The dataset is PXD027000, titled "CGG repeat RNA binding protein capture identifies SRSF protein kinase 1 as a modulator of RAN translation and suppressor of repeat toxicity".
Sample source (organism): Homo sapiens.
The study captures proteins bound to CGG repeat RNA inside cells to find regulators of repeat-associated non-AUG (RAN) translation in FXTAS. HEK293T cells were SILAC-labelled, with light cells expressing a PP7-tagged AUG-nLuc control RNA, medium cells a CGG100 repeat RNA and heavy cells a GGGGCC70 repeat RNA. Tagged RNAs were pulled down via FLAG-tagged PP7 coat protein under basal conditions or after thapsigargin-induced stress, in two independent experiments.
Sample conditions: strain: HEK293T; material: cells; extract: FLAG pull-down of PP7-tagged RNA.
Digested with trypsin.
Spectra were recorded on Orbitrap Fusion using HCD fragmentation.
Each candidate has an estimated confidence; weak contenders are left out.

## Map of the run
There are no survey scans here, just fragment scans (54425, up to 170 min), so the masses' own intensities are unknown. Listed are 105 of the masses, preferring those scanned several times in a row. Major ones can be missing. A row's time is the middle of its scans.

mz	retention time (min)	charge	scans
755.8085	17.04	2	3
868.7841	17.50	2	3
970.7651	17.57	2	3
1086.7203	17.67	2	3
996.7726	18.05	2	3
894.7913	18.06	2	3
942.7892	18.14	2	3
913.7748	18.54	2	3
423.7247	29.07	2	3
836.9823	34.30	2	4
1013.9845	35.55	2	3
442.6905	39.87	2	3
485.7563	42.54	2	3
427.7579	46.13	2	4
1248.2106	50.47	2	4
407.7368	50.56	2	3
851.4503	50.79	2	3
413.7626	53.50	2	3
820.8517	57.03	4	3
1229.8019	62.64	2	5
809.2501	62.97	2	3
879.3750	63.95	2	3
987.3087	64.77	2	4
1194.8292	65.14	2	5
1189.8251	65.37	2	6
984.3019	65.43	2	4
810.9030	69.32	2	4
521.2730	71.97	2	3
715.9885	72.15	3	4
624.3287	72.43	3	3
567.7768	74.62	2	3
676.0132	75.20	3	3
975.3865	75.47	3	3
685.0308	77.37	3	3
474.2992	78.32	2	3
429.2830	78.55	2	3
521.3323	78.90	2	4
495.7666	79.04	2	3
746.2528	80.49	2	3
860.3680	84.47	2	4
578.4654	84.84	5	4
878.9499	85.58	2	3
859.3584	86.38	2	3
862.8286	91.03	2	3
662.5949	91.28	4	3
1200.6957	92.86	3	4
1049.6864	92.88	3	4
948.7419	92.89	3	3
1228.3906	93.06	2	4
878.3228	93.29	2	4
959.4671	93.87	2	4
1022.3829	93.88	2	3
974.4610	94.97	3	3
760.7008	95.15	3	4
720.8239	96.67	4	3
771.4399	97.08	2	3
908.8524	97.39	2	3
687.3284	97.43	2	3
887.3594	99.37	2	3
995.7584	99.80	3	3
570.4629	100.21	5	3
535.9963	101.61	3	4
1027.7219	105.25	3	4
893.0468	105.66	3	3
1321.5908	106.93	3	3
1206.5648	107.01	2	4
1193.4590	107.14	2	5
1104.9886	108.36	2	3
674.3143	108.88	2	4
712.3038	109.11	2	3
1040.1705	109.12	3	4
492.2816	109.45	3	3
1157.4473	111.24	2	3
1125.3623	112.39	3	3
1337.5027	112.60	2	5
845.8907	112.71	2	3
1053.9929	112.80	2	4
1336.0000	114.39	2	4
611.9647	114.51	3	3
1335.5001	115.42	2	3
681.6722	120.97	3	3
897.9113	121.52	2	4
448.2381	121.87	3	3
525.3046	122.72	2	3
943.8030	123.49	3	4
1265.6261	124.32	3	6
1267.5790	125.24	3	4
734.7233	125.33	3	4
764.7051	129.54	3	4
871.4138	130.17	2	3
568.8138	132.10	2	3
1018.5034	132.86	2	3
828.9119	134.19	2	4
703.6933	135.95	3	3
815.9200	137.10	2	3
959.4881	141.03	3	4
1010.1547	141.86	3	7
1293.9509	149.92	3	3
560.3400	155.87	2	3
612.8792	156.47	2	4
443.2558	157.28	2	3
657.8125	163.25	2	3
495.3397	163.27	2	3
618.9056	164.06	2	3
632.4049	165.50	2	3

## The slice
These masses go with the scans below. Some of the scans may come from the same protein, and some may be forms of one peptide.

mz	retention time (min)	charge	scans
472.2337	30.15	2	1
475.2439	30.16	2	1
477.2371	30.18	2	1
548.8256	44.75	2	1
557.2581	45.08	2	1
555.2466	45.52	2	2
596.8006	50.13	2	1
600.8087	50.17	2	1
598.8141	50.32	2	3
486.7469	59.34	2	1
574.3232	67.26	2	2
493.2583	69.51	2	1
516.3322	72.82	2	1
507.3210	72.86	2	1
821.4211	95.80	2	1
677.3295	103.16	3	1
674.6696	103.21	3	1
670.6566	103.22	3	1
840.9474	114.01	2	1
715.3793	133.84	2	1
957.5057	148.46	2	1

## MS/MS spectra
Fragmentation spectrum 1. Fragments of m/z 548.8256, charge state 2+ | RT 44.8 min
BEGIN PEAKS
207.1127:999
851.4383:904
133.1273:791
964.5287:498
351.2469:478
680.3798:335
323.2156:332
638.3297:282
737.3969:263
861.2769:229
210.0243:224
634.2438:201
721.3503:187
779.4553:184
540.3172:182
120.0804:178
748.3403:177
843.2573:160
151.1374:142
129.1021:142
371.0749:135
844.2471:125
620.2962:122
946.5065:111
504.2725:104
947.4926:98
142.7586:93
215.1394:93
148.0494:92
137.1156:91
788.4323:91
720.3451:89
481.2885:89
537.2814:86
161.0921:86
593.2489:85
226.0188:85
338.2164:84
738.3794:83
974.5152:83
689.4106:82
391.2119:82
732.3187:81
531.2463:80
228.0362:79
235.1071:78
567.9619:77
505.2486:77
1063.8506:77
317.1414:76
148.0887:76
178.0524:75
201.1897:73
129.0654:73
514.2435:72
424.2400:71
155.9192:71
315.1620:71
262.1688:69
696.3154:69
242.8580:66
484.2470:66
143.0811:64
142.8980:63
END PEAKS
Marked peaks:
m/z 133.1273: y1-H2O
m/z 151.1374: y1
m/z 262.1688: y2-H2O
m/z 391.2119: y3-NH3
m/z 537.2814: y4
m/z 540.3172: precursor-NH3 2+
m/z 638.3297: y5
m/z 689.4106: b6
m/z 737.3969: y6
m/z 851.4383: y7
m/z 946.5065: b8
m/z 947.4926: y8-NH3
m/z 964.5287: y8
Assignment: K[Label:2H(4)]LNVTEQEK[Label:2H(4)] - 0.99
Source protein: Alpha-enolase (ENO1, P06733)

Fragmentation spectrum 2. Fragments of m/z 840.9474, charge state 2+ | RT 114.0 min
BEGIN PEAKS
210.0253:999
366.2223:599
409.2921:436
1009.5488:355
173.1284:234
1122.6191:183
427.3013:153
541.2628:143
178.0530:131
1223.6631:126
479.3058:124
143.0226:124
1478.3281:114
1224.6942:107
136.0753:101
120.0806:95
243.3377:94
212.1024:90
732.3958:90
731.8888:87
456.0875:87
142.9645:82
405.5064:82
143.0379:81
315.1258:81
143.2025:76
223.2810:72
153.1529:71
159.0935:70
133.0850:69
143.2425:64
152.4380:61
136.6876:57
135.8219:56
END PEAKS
Marked peaks:
m/z 173.1284: a2
m/z 366.2223: y3
m/z 479.3058: y4
m/z 541.2628: b5-H2O
m/z 731.8888: y14-H2O 2+
m/z 732.3958: y14-H2O 2+ isotope
m/z 1009.5488: y10
m/z 1122.6191: y11
m/z 1223.6631: y12
Assignment: SIQETLGESGSLLPNK[Label:13C(6)15N(2)] - 0.90
Source protein: Small ribosomal subunit protein mS37 (CHCHD1, Q96BP2)

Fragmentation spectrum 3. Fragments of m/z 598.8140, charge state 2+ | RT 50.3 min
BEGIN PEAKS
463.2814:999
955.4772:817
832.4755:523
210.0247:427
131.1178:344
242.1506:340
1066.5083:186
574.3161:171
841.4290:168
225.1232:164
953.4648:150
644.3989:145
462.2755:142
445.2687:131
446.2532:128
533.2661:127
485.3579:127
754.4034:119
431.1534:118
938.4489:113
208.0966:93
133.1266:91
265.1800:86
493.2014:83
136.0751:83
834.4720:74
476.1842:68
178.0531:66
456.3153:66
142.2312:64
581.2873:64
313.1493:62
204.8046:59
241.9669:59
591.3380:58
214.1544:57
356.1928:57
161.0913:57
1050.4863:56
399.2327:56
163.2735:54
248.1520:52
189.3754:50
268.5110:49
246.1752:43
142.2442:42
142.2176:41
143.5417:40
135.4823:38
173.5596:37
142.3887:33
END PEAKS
Marked peaks:
m/z 133.1266: y1-H2O
m/z 136.0751: imm. Y
m/z 214.1544: a2
m/z 225.1232: b2-NH3
m/z 242.1506: b2
m/z 248.1520: y2-NH3
m/z 265.1800: y2
m/z 313.1493: int PTN
m/z 356.1928: b3
m/z 445.2687: y4-H2O
m/z 446.2532: y4-NH3
m/z 463.2814: y4
m/z 493.2014: int QNSY
m/z 533.2661: y9-H2O 2+
m/z 574.3161: y5-NH3
m/z 591.3380: y5
m/z 754.4034: y6
m/z 841.4290: y7
m/z 938.4489: y8-NH3
m/z 955.4772: y8
m/z 1066.5083: y9-NH3
Assignment: LQNSYQPTNK[Label:2H(4)] - 0.99
Source protein: Probable ATP-dependent RNA helicase DDX46 (DDX46, Q7L014)

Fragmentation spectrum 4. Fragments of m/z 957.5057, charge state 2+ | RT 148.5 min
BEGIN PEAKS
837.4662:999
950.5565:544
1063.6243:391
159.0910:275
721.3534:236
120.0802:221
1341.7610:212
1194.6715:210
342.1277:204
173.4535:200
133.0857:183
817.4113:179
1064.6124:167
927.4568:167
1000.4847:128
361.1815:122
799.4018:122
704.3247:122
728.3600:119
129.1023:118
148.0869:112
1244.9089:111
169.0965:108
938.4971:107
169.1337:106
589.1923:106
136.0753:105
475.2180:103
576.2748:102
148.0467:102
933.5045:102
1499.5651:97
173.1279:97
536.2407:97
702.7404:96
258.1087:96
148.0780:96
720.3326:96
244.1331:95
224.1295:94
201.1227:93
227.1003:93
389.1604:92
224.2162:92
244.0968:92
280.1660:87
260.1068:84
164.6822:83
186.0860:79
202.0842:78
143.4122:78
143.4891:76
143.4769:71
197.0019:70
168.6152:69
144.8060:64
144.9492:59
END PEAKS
Marked peaks:
m/z 120.0802: imm. F
m/z 720.3326: b6
m/z 837.4662: y8
m/z 950.5565: y9
m/z 1063.6243: y10
m/z 1194.6715: y11
m/z 1341.7610: y12
Assignment: LAMQEFMILPVGAANFR[Label:13C(6)] - 0.90
Source protein: Alpha-enolase (ENO1, P06733)

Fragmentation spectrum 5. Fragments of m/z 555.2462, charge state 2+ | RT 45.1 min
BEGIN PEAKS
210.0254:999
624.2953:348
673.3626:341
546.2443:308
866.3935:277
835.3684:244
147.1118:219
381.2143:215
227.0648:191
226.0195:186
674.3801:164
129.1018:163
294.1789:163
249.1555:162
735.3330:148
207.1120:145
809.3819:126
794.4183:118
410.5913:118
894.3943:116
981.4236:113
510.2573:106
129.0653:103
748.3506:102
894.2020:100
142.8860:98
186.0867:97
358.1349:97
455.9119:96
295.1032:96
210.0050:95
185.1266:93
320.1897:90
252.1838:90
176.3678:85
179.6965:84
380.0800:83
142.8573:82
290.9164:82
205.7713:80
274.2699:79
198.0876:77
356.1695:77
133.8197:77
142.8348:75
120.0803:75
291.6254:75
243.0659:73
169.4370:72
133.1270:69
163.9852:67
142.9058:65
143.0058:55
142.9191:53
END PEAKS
Marked peaks:
m/z 120.0803: imm. F
m/z 129.1018: y1-H2O
m/z 147.1118: y1
m/z 227.0648: b2-NH3
m/z 294.1789: y2
m/z 358.1349: b4
m/z 381.2143: y3
m/z 510.2573: y4
m/z 546.2443: precursor-H2O 2+
m/z 624.2953: y5
m/z 735.3330: y6-NH3
m/z 809.3819: y7
m/z 866.3935: y8
m/z 981.4236: y9
Assignment: QDGGQNESFK - 0.99
Source protein: Probable ATP-dependent RNA helicase DDX46 (DDX46, Q7L014)

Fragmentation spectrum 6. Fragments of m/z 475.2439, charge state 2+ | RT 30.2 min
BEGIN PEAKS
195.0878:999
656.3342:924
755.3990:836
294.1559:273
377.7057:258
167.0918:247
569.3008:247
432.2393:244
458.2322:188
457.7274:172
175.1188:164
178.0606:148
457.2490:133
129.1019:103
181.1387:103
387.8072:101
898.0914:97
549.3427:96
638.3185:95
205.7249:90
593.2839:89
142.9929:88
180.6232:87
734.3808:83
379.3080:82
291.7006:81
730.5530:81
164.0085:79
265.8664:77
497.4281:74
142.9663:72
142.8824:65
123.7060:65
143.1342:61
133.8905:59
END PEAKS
Marked peaks:
m/z 167.0918: a2
m/z 181.1387: y1
m/z 195.0878: b2
m/z 294.1559: b3
m/z 432.2393: y4
m/z 569.3008: y5
m/z 638.3185: y6-H2O
m/z 656.3342: y6
m/z 755.3990: y7
Assignment: GHVSHGHGR[Label:13C(6)] - 0.99
Source protein: Large ribosomal subunit protein uL15 (RPL27A, P46776)

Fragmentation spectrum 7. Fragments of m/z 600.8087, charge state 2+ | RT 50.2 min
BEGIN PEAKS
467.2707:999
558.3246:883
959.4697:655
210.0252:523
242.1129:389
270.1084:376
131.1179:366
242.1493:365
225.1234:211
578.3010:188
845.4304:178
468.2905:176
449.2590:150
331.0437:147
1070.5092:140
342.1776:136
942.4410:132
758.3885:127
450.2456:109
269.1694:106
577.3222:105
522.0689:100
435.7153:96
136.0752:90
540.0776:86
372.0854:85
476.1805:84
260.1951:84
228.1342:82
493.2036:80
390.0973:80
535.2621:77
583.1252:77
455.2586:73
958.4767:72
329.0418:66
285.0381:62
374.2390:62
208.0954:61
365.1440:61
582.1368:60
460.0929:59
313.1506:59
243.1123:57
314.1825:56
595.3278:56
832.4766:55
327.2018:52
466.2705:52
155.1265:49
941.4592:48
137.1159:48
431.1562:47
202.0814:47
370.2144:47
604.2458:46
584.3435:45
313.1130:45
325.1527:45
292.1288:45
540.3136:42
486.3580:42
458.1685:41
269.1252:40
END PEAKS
Compared with scan 3, the neutral mass is about 3.99 Da heavier. Recurring here: scan 3's b2. Shifted by that mass: scan 3's y2 to 269.1694, y4 to 467.2707, y5 to 595.3278, y6 to 758.3885, y7 to 845.4304.
Marked peaks:
m/z 136.0752: imm. Y
m/z 137.1159: y1-H2O
m/z 155.1265: y1
m/z 202.0814: int NS
m/z 225.1234: b2-NH3
m/z 242.1493: b2
m/z 269.1694: y2
m/z 292.1288: int YQ
m/z 313.1506: int PTN
m/z 365.1440: int NSY
m/z 370.2144: y3
m/z 449.2590: y4-H2O
m/z 450.2456: y4-NH3
m/z 467.2707: y4
m/z 493.2036: int QNSY
m/z 535.2621: y9-H2O 2+
m/z 577.3222: y5-H2O
m/z 578.3010: y5-NH3
m/z 595.3278: y5
m/z 758.3885: y6
m/z 845.4304: y7
m/z 941.4592: y8-H2O
m/z 942.4410: y8-NH3
m/z 959.4697: y8
m/z 1070.5092: y9-NH3
Assignment: LQNSYQPTNK[Label:13C(6)15N(2)] - 0.99
Source protein: Probable ATP-dependent RNA helicase DDX46 (DDX46, Q7L014)

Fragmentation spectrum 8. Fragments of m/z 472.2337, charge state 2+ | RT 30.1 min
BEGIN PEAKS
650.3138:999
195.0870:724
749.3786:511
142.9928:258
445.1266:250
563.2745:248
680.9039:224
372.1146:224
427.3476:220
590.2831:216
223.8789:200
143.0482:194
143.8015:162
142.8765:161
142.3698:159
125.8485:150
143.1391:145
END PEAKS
Compared with scan 6, this peptide measures about 6.02 Da lighter. Shared peaks include that scan's b2. Shifted by that mass: scan 6's y5 to 563.2745, y6 to 650.3138, y7 to 749.3786.
Marked peaks:
m/z 195.0870: b2
m/z 563.2745: y5
m/z 650.3138: y6
m/z 749.3786: y7
Assignment: GHVSHGHGR - 0.90
Source protein: Large ribosomal subunit protein uL15 (RPL27A, P46776)

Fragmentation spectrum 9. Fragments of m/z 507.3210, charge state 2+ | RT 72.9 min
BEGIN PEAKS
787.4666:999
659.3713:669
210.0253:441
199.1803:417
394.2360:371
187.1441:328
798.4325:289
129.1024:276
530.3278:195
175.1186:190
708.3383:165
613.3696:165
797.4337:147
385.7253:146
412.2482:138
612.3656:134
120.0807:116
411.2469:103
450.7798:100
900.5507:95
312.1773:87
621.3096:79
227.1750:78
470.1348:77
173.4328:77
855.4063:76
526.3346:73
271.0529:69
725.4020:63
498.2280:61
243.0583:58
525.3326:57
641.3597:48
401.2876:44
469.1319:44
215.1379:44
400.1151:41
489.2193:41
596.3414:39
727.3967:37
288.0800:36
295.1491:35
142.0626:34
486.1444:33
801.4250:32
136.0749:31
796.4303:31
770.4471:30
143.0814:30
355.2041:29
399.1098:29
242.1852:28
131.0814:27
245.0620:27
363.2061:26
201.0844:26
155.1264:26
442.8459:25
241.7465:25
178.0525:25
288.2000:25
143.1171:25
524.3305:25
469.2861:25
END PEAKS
Marked peaks:
m/z 175.1186: y1
m/z 199.1803: a2
m/z 227.1750: b2
m/z 242.1852: int IK
m/z 288.2000: y2
m/z 385.7253: y6-NH3 2+
m/z 394.2360: y6 2+
m/z 401.2876: y3
m/z 450.7798: y7 2+
m/z 530.3278: y4
m/z 641.3597: y5-H2O
m/z 659.3713: y5
m/z 787.4666: y6
m/z 900.5507: y7
Assignment: LIKEELIR - 0.99
Source protein: Probable ATP-dependent RNA helicase DDX46 (DDX46, Q7L014) (or a close relative)

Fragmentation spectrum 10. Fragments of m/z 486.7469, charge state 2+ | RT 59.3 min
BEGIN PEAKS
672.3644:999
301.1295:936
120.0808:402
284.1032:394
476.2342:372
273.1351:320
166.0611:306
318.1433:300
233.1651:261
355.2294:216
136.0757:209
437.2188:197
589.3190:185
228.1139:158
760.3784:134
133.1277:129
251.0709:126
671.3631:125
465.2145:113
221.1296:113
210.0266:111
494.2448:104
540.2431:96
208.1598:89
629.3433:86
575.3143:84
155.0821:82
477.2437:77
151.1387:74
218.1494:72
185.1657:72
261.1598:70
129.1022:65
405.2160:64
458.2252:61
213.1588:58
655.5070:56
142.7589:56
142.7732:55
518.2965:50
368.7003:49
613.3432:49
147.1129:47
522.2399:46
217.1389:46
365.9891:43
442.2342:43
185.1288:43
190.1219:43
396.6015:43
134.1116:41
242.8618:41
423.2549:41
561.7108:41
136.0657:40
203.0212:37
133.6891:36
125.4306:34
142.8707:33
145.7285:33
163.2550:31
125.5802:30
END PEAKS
Marked peaks:
m/z 120.0808: imm. F
m/z 133.1277: y1-H2O
m/z 134.1116: y1-NH3
m/z 136.0757: imm. Y
m/z 151.1387: y1
m/z 155.0821: int PG
m/z 208.1598: y2
m/z 273.1351: a2
m/z 301.1295: b2
m/z 318.1433: int PGY
m/z 355.2294: y3
m/z 405.2160: y7 2+
m/z 465.2145: int PGYF
m/z 518.2965: y4
m/z 522.2399: int PGYFG
m/z 575.3143: y5
m/z 672.3644: y6
Assignment: YHPGYFGK[Label:2H(4)] - 0.99
Source protein: Large ribosomal subunit protein uL15 (RPL27A, P46776)

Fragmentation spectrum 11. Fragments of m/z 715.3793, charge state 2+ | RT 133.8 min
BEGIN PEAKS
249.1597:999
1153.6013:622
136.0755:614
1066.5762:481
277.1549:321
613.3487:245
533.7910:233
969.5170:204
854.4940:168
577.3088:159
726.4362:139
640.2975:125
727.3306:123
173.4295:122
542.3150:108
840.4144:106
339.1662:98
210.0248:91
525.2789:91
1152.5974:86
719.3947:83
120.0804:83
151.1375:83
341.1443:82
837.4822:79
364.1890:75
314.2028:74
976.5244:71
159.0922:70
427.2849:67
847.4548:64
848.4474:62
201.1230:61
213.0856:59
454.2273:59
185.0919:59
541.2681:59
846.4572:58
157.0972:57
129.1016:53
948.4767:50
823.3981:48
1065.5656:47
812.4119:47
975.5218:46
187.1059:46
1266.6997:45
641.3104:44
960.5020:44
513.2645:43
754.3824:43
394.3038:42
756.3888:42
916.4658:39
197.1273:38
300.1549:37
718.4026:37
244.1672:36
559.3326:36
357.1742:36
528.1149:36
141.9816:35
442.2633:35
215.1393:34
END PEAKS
Marked peaks:
m/z 136.0755: imm. Y
m/z 151.1375: y1
m/z 157.0972: int SP-CO
m/z 185.0919: int SP
m/z 201.1230: int IS
m/z 213.0856: int PD
m/z 249.1597: a2
m/z 277.1549: b2
m/z 300.1549: int LAD
m/z 314.2028: y2
m/z 341.1443: int PDQ
m/z 364.1890: b3
m/z 427.2849: y3
m/z 454.2273: int PDQL
m/z 525.2789: y4-NH3
m/z 533.7910: y9 2+
m/z 542.3150: y4
m/z 577.3088: y10 2+
m/z 613.3487: y5
m/z 640.2975: int PDQLAD
m/z 726.4362: y6
m/z 854.4940: y7
m/z 969.5170: y8
m/z 1066.5762: y9
m/z 1153.6013: y10
m/z 1266.6997: y11
Assignment: YISPDQLADLYK[Label:2H(4)] - 0.99
Source protein: Alpha-enolase (ENO1, P06733)

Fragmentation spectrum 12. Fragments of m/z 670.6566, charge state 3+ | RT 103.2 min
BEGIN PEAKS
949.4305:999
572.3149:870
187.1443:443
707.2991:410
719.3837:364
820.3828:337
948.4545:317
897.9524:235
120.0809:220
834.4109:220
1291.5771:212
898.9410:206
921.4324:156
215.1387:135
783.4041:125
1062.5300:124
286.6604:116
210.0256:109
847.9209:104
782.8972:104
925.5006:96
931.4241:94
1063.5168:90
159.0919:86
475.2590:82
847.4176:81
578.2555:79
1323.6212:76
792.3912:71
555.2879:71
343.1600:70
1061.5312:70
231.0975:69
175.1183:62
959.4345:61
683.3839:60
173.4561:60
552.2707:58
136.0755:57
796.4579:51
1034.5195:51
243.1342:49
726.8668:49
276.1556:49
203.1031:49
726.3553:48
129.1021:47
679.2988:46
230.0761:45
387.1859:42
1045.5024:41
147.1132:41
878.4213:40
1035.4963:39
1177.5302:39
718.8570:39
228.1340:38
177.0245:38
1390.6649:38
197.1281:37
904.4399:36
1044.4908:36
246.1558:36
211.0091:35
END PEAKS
Marked peaks:
m/z 120.0809: imm. F
m/z 136.0755: imm. Y
m/z 175.1183: y1
m/z 215.1387: int EL-CO
m/z 228.1340: int IN
m/z 230.0761: int ND
m/z 243.1342: int EL
m/z 246.1558: y2
m/z 286.6604: y5 2+
m/z 343.1600: int IND
m/z 475.2590: y4
m/z 555.2879: y5-NH3
m/z 572.3149: y5
m/z 578.2555: b4
m/z 707.2991: b5
m/z 719.3837: y6
m/z 792.3912: a6
m/z 820.3828: b6
m/z 834.4109: y7
m/z 921.4324: a7
m/z 931.4241: b7-H2O
m/z 948.4545: y8
m/z 949.4305: b7
m/z 1044.4908: b8-H2O
m/z 1045.5024: b8-H2O isotope
m/z 1061.5312: y9
m/z 1291.5771: b10
Assignment: RYEEELEINDFPQTAR - 0.99
Source protein: Probable ATP-dependent RNA helicase DDX46 (DDX46, Q7L014)

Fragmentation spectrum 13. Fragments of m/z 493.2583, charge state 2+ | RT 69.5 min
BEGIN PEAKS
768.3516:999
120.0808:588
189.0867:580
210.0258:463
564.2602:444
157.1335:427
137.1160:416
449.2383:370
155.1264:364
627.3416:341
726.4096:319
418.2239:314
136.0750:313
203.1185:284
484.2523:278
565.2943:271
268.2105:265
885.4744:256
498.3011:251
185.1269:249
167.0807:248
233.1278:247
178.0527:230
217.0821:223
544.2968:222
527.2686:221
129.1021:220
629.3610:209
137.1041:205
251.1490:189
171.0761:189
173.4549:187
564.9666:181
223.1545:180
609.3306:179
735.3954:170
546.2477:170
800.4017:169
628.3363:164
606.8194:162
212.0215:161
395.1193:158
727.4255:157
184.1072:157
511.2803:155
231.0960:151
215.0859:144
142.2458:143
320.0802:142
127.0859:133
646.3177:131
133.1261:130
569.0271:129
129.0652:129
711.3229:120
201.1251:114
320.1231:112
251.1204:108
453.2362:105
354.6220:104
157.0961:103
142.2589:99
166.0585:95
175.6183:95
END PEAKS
Marked peaks:
m/z 137.1160: y1-H2O
m/z 155.1264: y1
m/z 268.2105: y2
m/z 484.2523: precursor-H2O 2+
m/z 498.3011: y4
m/z 609.3306: y5-H2O
m/z 627.3416: y5
m/z 726.4096: y6
Assignment: QMVETELK[Label:13C(6)15N(2)] - 0.85
Source protein: 14-3-3 protein epsilon (YWHAE, P62258)

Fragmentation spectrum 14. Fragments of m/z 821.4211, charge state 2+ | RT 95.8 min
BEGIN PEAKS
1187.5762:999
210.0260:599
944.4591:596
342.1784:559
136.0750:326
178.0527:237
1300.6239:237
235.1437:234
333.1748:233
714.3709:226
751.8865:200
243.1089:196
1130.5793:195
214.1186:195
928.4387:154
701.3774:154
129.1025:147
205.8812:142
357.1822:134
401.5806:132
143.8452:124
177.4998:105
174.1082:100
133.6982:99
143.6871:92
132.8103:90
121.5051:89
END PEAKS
Marked peaks:
m/z 214.1186: b2
m/z 243.1089: int NQ
m/z 342.1784: b3
m/z 714.3709: y6
m/z 944.4591: y8
m/z 1187.5762: y11
Assignment: VNQIGSVTESLQAC[Carbamidomethyl]K[Label:13C(6)15N(2)] - 0.80; alternatively VNQIGSVTESIQAC[Carbamidomethyl]K[Label:13C(6)15N(2)] - 0.10
Mass alone cannot separate the I and L versions.
Source protein: Alpha-enolase (ENO1, P06733) (or a close relative)

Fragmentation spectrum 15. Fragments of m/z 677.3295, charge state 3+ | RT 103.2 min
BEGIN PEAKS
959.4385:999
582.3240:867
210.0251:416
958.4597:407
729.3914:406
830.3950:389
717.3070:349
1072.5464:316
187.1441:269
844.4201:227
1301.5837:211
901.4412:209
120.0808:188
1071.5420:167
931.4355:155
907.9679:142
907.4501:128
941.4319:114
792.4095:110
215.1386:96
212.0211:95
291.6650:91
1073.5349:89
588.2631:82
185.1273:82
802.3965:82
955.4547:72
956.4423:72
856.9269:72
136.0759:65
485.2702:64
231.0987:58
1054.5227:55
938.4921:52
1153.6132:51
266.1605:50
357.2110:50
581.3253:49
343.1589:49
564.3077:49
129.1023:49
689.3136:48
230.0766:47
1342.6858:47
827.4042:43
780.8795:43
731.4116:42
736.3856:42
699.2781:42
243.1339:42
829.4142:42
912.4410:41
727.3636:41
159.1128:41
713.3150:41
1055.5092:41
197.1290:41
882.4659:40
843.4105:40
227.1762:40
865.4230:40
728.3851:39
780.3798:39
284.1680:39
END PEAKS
Marked peaks:
m/z 120.0808: imm. F
m/z 136.0759: imm. Y
m/z 185.1273: y1
m/z 215.1386: int EL-CO
m/z 230.0766: int ND
m/z 243.1339: int EL
m/z 291.6650: y5 2+
m/z 343.1589: int IND
m/z 357.2110: y3
m/z 485.2702: y4
m/z 564.3077: y5-H2O
m/z 582.3240: y5
m/z 588.2631: b4
m/z 689.3136: a5
m/z 717.3070: b5
m/z 729.3914: y6
m/z 802.3965: a6
m/z 830.3950: b6
m/z 844.4201: y7
m/z 931.4355: a7
m/z 941.4319: b7-H2O
m/z 958.4597: y8
m/z 959.4385: b7
m/z 1071.5420: y9
m/z 1301.5837: b10
Assignment: R[Label:13C(6)15N(4)]YEEELEINDFPQTAR[Label:13C(6)15N(4)] - 0.99
Source protein: Probable ATP-dependent RNA helicase DDX46 (DDX46, Q7L014)

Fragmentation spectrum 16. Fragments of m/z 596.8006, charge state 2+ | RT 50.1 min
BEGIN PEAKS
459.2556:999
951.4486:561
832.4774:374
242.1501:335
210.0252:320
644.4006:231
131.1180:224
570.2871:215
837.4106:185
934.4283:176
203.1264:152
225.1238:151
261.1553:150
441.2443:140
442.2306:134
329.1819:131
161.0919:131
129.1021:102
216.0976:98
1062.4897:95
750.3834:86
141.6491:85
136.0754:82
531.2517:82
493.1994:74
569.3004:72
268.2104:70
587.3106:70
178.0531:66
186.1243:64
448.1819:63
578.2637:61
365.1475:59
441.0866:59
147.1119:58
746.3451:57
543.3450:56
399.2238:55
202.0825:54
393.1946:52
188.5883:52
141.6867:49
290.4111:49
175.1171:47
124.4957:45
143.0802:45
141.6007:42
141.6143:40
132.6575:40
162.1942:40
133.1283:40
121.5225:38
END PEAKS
Relative to scan 3, the neutral mass is about 4.03 Da lighter. Shared peaks include scan 3's b2. Shifted by that mass: scan 3's y2 to 261.1553, y4 to 459.2556, y5 to 587.3106, y6 to 750.3834, y7 to 837.4106.
Marked peaks:
m/z 129.1021: y1-H2O
m/z 136.0754: imm. Y
m/z 147.1119: y1
m/z 202.0825: int NS
m/z 216.0976: int TN
m/z 225.1238: b2-NH3
m/z 242.1501: b2
m/z 261.1553: y2
m/z 365.1475: int NSY
m/z 441.2443: y4-H2O
m/z 442.2306: y4-NH3
m/z 459.2556: y4
m/z 531.2517: y9-H2O 2+
m/z 569.3004: y5-H2O
m/z 570.2871: y5-NH3
m/z 587.3106: y5
m/z 750.3834: y6
m/z 837.4106: y7
m/z 934.4283: y8-NH3
m/z 951.4486: y8
m/z 1062.4897: y9-NH3
Assignment: LQNSYQPTNK - 0.99
Source protein: Probable ATP-dependent RNA helicase DDX46 (DDX46, Q7L014)

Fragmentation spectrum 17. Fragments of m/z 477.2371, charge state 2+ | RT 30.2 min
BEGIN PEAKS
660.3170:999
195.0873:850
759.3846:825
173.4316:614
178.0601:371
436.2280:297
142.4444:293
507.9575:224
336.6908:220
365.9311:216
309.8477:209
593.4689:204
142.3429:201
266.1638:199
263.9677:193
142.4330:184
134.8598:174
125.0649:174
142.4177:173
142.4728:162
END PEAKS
Relative to scan 8, this peptide measures about 10.01 Da heavier. The peaks in common include that scan's b2. Moved by the same mass: scan 8's y6 to 660.3170, y7 to 759.3846.
Marked peaks:
m/z 195.0873: b2
m/z 266.1638: a3
m/z 436.2280: y4
m/z 660.3170: y6
m/z 759.3846: y7
Assignment: GHVSHGHGR[Label:13C(6)15N(4)] - 0.75
Source protein: Large ribosomal subunit protein uL15 (RPL27A, P46776), if the peptide is right

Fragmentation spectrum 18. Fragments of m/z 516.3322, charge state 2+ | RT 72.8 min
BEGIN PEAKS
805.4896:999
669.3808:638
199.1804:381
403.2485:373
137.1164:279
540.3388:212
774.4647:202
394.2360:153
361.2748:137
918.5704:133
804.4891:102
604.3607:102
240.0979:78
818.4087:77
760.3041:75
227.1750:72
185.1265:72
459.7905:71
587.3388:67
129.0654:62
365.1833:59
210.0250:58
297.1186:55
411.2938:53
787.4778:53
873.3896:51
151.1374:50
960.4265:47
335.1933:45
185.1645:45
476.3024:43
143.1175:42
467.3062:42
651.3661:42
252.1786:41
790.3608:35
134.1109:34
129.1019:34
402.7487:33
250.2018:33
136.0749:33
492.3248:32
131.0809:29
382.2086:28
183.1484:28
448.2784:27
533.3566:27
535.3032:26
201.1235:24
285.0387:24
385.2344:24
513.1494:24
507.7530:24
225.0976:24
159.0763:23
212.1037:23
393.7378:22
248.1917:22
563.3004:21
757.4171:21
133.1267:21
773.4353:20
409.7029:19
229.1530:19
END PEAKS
Against scan 9, the neutral mass is about 18.02 Da heavier. Shared peaks include scan 9's b2. Moved by the same mass, divided by the ion's charge: scan 9's y6 to 805.4896, y6 2+ to 403.2485, y7 to 918.5704, y7 2+ to 459.7905.
Marked peaks:
m/z 185.1265: y1
m/z 199.1804: a2
m/z 227.1750: b2
m/z 250.2018: int IK[Label:13C(6)15N(2)]
m/z 335.1933: y5 2+
m/z 403.2485: y6 2+
m/z 411.2938: y3
m/z 459.7905: y7 2+
m/z 492.3248: b4
m/z 540.3388: y4
m/z 651.3661: y5-H2O
m/z 669.3808: y5
m/z 787.4778: y6-H2O
m/z 805.4896: y6
m/z 918.5704: y7
Assignment: LIK[Label:13C(6)15N(2)]EELIR[Label:13C(6)15N(4)] - 0.99
Source protein: Probable ATP-dependent RNA helicase DDX46 (DDX46, Q7L014) (or a close relative)

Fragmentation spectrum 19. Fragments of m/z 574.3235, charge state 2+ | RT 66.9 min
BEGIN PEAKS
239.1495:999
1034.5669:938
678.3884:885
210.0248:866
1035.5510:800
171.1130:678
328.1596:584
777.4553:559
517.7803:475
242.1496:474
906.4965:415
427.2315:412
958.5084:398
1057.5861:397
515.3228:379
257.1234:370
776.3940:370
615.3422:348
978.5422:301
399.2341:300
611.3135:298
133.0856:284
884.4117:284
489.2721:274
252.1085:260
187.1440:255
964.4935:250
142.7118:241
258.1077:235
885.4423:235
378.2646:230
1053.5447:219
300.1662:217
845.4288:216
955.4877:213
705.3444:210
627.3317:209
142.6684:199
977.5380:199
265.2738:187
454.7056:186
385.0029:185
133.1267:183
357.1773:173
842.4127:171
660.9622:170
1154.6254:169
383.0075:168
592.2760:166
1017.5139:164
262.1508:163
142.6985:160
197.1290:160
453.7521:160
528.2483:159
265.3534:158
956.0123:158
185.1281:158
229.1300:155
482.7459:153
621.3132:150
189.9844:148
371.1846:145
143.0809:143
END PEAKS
Marked peaks:
m/z 133.1267: y1-H2O
m/z 171.1130: b2
m/z 242.1496: b3
m/z 258.1077: int GAE
m/z 357.1773: int GAEV
m/z 378.2646: y3
m/z 453.7521: y7 2+
m/z 489.2721: y8 2+
m/z 515.3228: y4
m/z 517.7803: y9 2+
m/z 678.3884: y5
m/z 777.4553: y6
m/z 884.4117: b8
m/z 906.4965: y7
m/z 977.5380: y8
m/z 1034.5669: y9
Assignment: IGAEVYHNLK[Label:2H(4)] - 0.99
Source protein: Alpha-enolase (ENO1, P06733)

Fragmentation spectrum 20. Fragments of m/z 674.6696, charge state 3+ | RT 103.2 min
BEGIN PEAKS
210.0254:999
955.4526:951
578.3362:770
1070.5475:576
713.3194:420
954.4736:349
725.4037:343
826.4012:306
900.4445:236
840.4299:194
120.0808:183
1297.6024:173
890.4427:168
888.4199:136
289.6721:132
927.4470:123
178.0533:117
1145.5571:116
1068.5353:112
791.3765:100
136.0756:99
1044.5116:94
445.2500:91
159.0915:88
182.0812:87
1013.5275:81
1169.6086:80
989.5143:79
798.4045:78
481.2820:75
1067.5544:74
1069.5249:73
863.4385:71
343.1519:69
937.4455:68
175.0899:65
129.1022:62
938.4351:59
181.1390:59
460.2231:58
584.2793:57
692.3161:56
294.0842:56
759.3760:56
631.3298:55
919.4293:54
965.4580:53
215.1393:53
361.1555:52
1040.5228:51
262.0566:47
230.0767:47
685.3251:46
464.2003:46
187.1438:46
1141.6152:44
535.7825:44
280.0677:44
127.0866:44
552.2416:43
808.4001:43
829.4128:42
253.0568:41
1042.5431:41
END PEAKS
Marked peaks:
m/z 120.0808: imm. F
m/z 136.0756: imm. Y
m/z 181.1390: y1
m/z 230.0767: int ND
m/z 289.6721: y5 2+
m/z 481.2820: y4
m/z 578.3362: y5
m/z 584.2793: b4
m/z 685.3251: a5
m/z 713.3194: b5
m/z 725.4037: y6
m/z 798.4045: a6
m/z 808.4001: b6-H2O
m/z 826.4012: b6
m/z 840.4299: y7
m/z 927.4470: a7
m/z 937.4455: b7-H2O
m/z 954.4736: y8
m/z 955.4526: b7
m/z 1067.5544: y9
m/z 1068.5353: b8
m/z 1297.6024: b10
Assignment: R[Label:13C(6)]YEEELEINDFPQTAR[Label:13C(6)] - 0.99
Source protein: Probable ATP-dependent RNA helicase DDX46 (DDX46, Q7L014)

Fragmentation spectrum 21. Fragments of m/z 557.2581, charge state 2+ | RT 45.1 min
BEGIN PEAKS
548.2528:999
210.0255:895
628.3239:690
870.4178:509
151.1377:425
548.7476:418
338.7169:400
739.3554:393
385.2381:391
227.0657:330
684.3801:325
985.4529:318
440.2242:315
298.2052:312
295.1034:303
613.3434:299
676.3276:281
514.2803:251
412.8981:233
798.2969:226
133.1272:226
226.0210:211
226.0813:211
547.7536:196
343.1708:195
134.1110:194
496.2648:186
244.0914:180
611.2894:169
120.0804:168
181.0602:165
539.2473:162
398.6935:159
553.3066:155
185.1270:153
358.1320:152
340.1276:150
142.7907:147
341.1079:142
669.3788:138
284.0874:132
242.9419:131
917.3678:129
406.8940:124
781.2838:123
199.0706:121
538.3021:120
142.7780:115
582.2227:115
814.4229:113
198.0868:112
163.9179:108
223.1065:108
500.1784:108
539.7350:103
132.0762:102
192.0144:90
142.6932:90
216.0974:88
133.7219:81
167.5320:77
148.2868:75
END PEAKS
Relative to scan 5, this peptide measures about 4.02 Da heavier. The peaks in common include that scan's b4. Moved by the same mass: scan 5's y1 to 151.1377, y2 to 298.2052, y3 to 385.2381, y4 to 514.2803, y5 to 628.3239.
Marked peaks:
m/z 120.0804: imm. F
m/z 133.1272: y1-H2O
m/z 134.1110: y1-NH3
m/z 151.1377: y1
m/z 216.0974: a2
m/z 226.0813: b2-H2O
m/z 227.0657: b2-NH3
m/z 244.0914: b2
m/z 284.0874: b3-NH3
m/z 298.2052: y2
m/z 340.1276: b4-H2O
m/z 341.1079: b4-NH3
m/z 358.1320: b4
m/z 385.2381: y3
m/z 398.6935: y7-NH3 2+
m/z 496.2648: y4-H2O
m/z 514.2803: y4
m/z 548.2528: precursor-H2O 2+
m/z 548.7476: precursor-NH3 2+
m/z 582.2227: b6-H2O
m/z 611.2894: y5-NH3
m/z 628.3239: y5
m/z 739.3554: y6-NH3
m/z 798.2969: b8-H2O
m/z 870.4178: y8
m/z 985.4529: y9
Assignment: QDGGQNESFK[Label:2H(4)] - 0.99
Source protein: Probable ATP-dependent RNA helicase DDX46 (DDX46, Q7L014)

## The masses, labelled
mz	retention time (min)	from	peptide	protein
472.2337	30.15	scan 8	GHVSHGHGR	RPL27A
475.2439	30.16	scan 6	GHVSHGHGR[Label:13C(6)]	RPL27A
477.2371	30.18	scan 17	GHVSHGHGR[Label:13C(6)15N(4)] (uncertain)	RPL27A, if the peptide is right
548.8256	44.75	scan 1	K[Label:2H(4)]LNVTEQEK[Label:2H(4)]	ENO1
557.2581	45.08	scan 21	QDGGQNESFK[Label:2H(4)]	DDX46
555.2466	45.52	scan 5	QDGGQNESFK	DDX46
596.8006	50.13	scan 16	LQNSYQPTNK	DDX46
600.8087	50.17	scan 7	LQNSYQPTNK[Label:13C(6)15N(2)]	DDX46
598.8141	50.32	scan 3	LQNSYQPTNK[Label:2H(4)]	DDX46
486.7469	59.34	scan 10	YHPGYFGK[Label:2H(4)]	RPL27A
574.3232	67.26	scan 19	IGAEVYHNLK[Label:2H(4)]	ENO1
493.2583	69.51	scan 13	QMVETELK[Label:13C(6)15N(2)]	YWHAE
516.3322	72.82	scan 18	LIK[Label:13C(6)15N(2)]EELIR[Label:13C(6)15N(4)]	DDX46 (or a close relative)
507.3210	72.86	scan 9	LIKEELIR	DDX46 (or a close relative)
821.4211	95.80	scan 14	VNQIGSVTESLQAC[Carbamidomethyl]K[Label:13C(6)15N(2)] (I or L uncertain)	ENO1 (or a close relative)
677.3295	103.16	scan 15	R[Label:13C(6)15N(4)]YEEELEINDFPQTAR[Label:13C(6)15N(4)]	DDX46
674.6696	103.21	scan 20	R[Label:13C(6)]YEEELEINDFPQTAR[Label:13C(6)]	DDX46
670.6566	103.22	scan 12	RYEEELEINDFPQTAR	DDX46
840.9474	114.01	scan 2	SIQETLGESGSLLPNK[Label:13C(6)15N(2)]	CHCHD1
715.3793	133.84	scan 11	YISPDQLADLYK[Label:2H(4)]	ENO1
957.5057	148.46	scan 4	LAMQEFMILPVGAANFR[Label:13C(6)]	ENO1

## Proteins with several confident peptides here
- Scans 1, 4, 11, 14 and 19: 5 peptides of Alpha-enolase (ENO1, P06733). These scans cover residues 81-89, 163-179, 184-193, 270-281 and 344-358 of its 434 residues. 1 of the peptides could also come from a close relative.
- Scans 3, 5, 7, 9, 12, 15, 16, 18, 20 and 21: 4 peptides of Probable ATP-dependent RNA helicase DDX46 (DDX46, Q7L014). These scans cover residues 921-946 and 1008-1025 of its 1031 residues. 1 of the peptides could also come from a close relative.
- Scans 6, 8 and 10: 2 peptides of Large ribosomal subunit protein uL15 (RPL27A, P46776). These scans cover residues 13-21 and 48-55 of its 148 residues. Scan 17 may belong here too.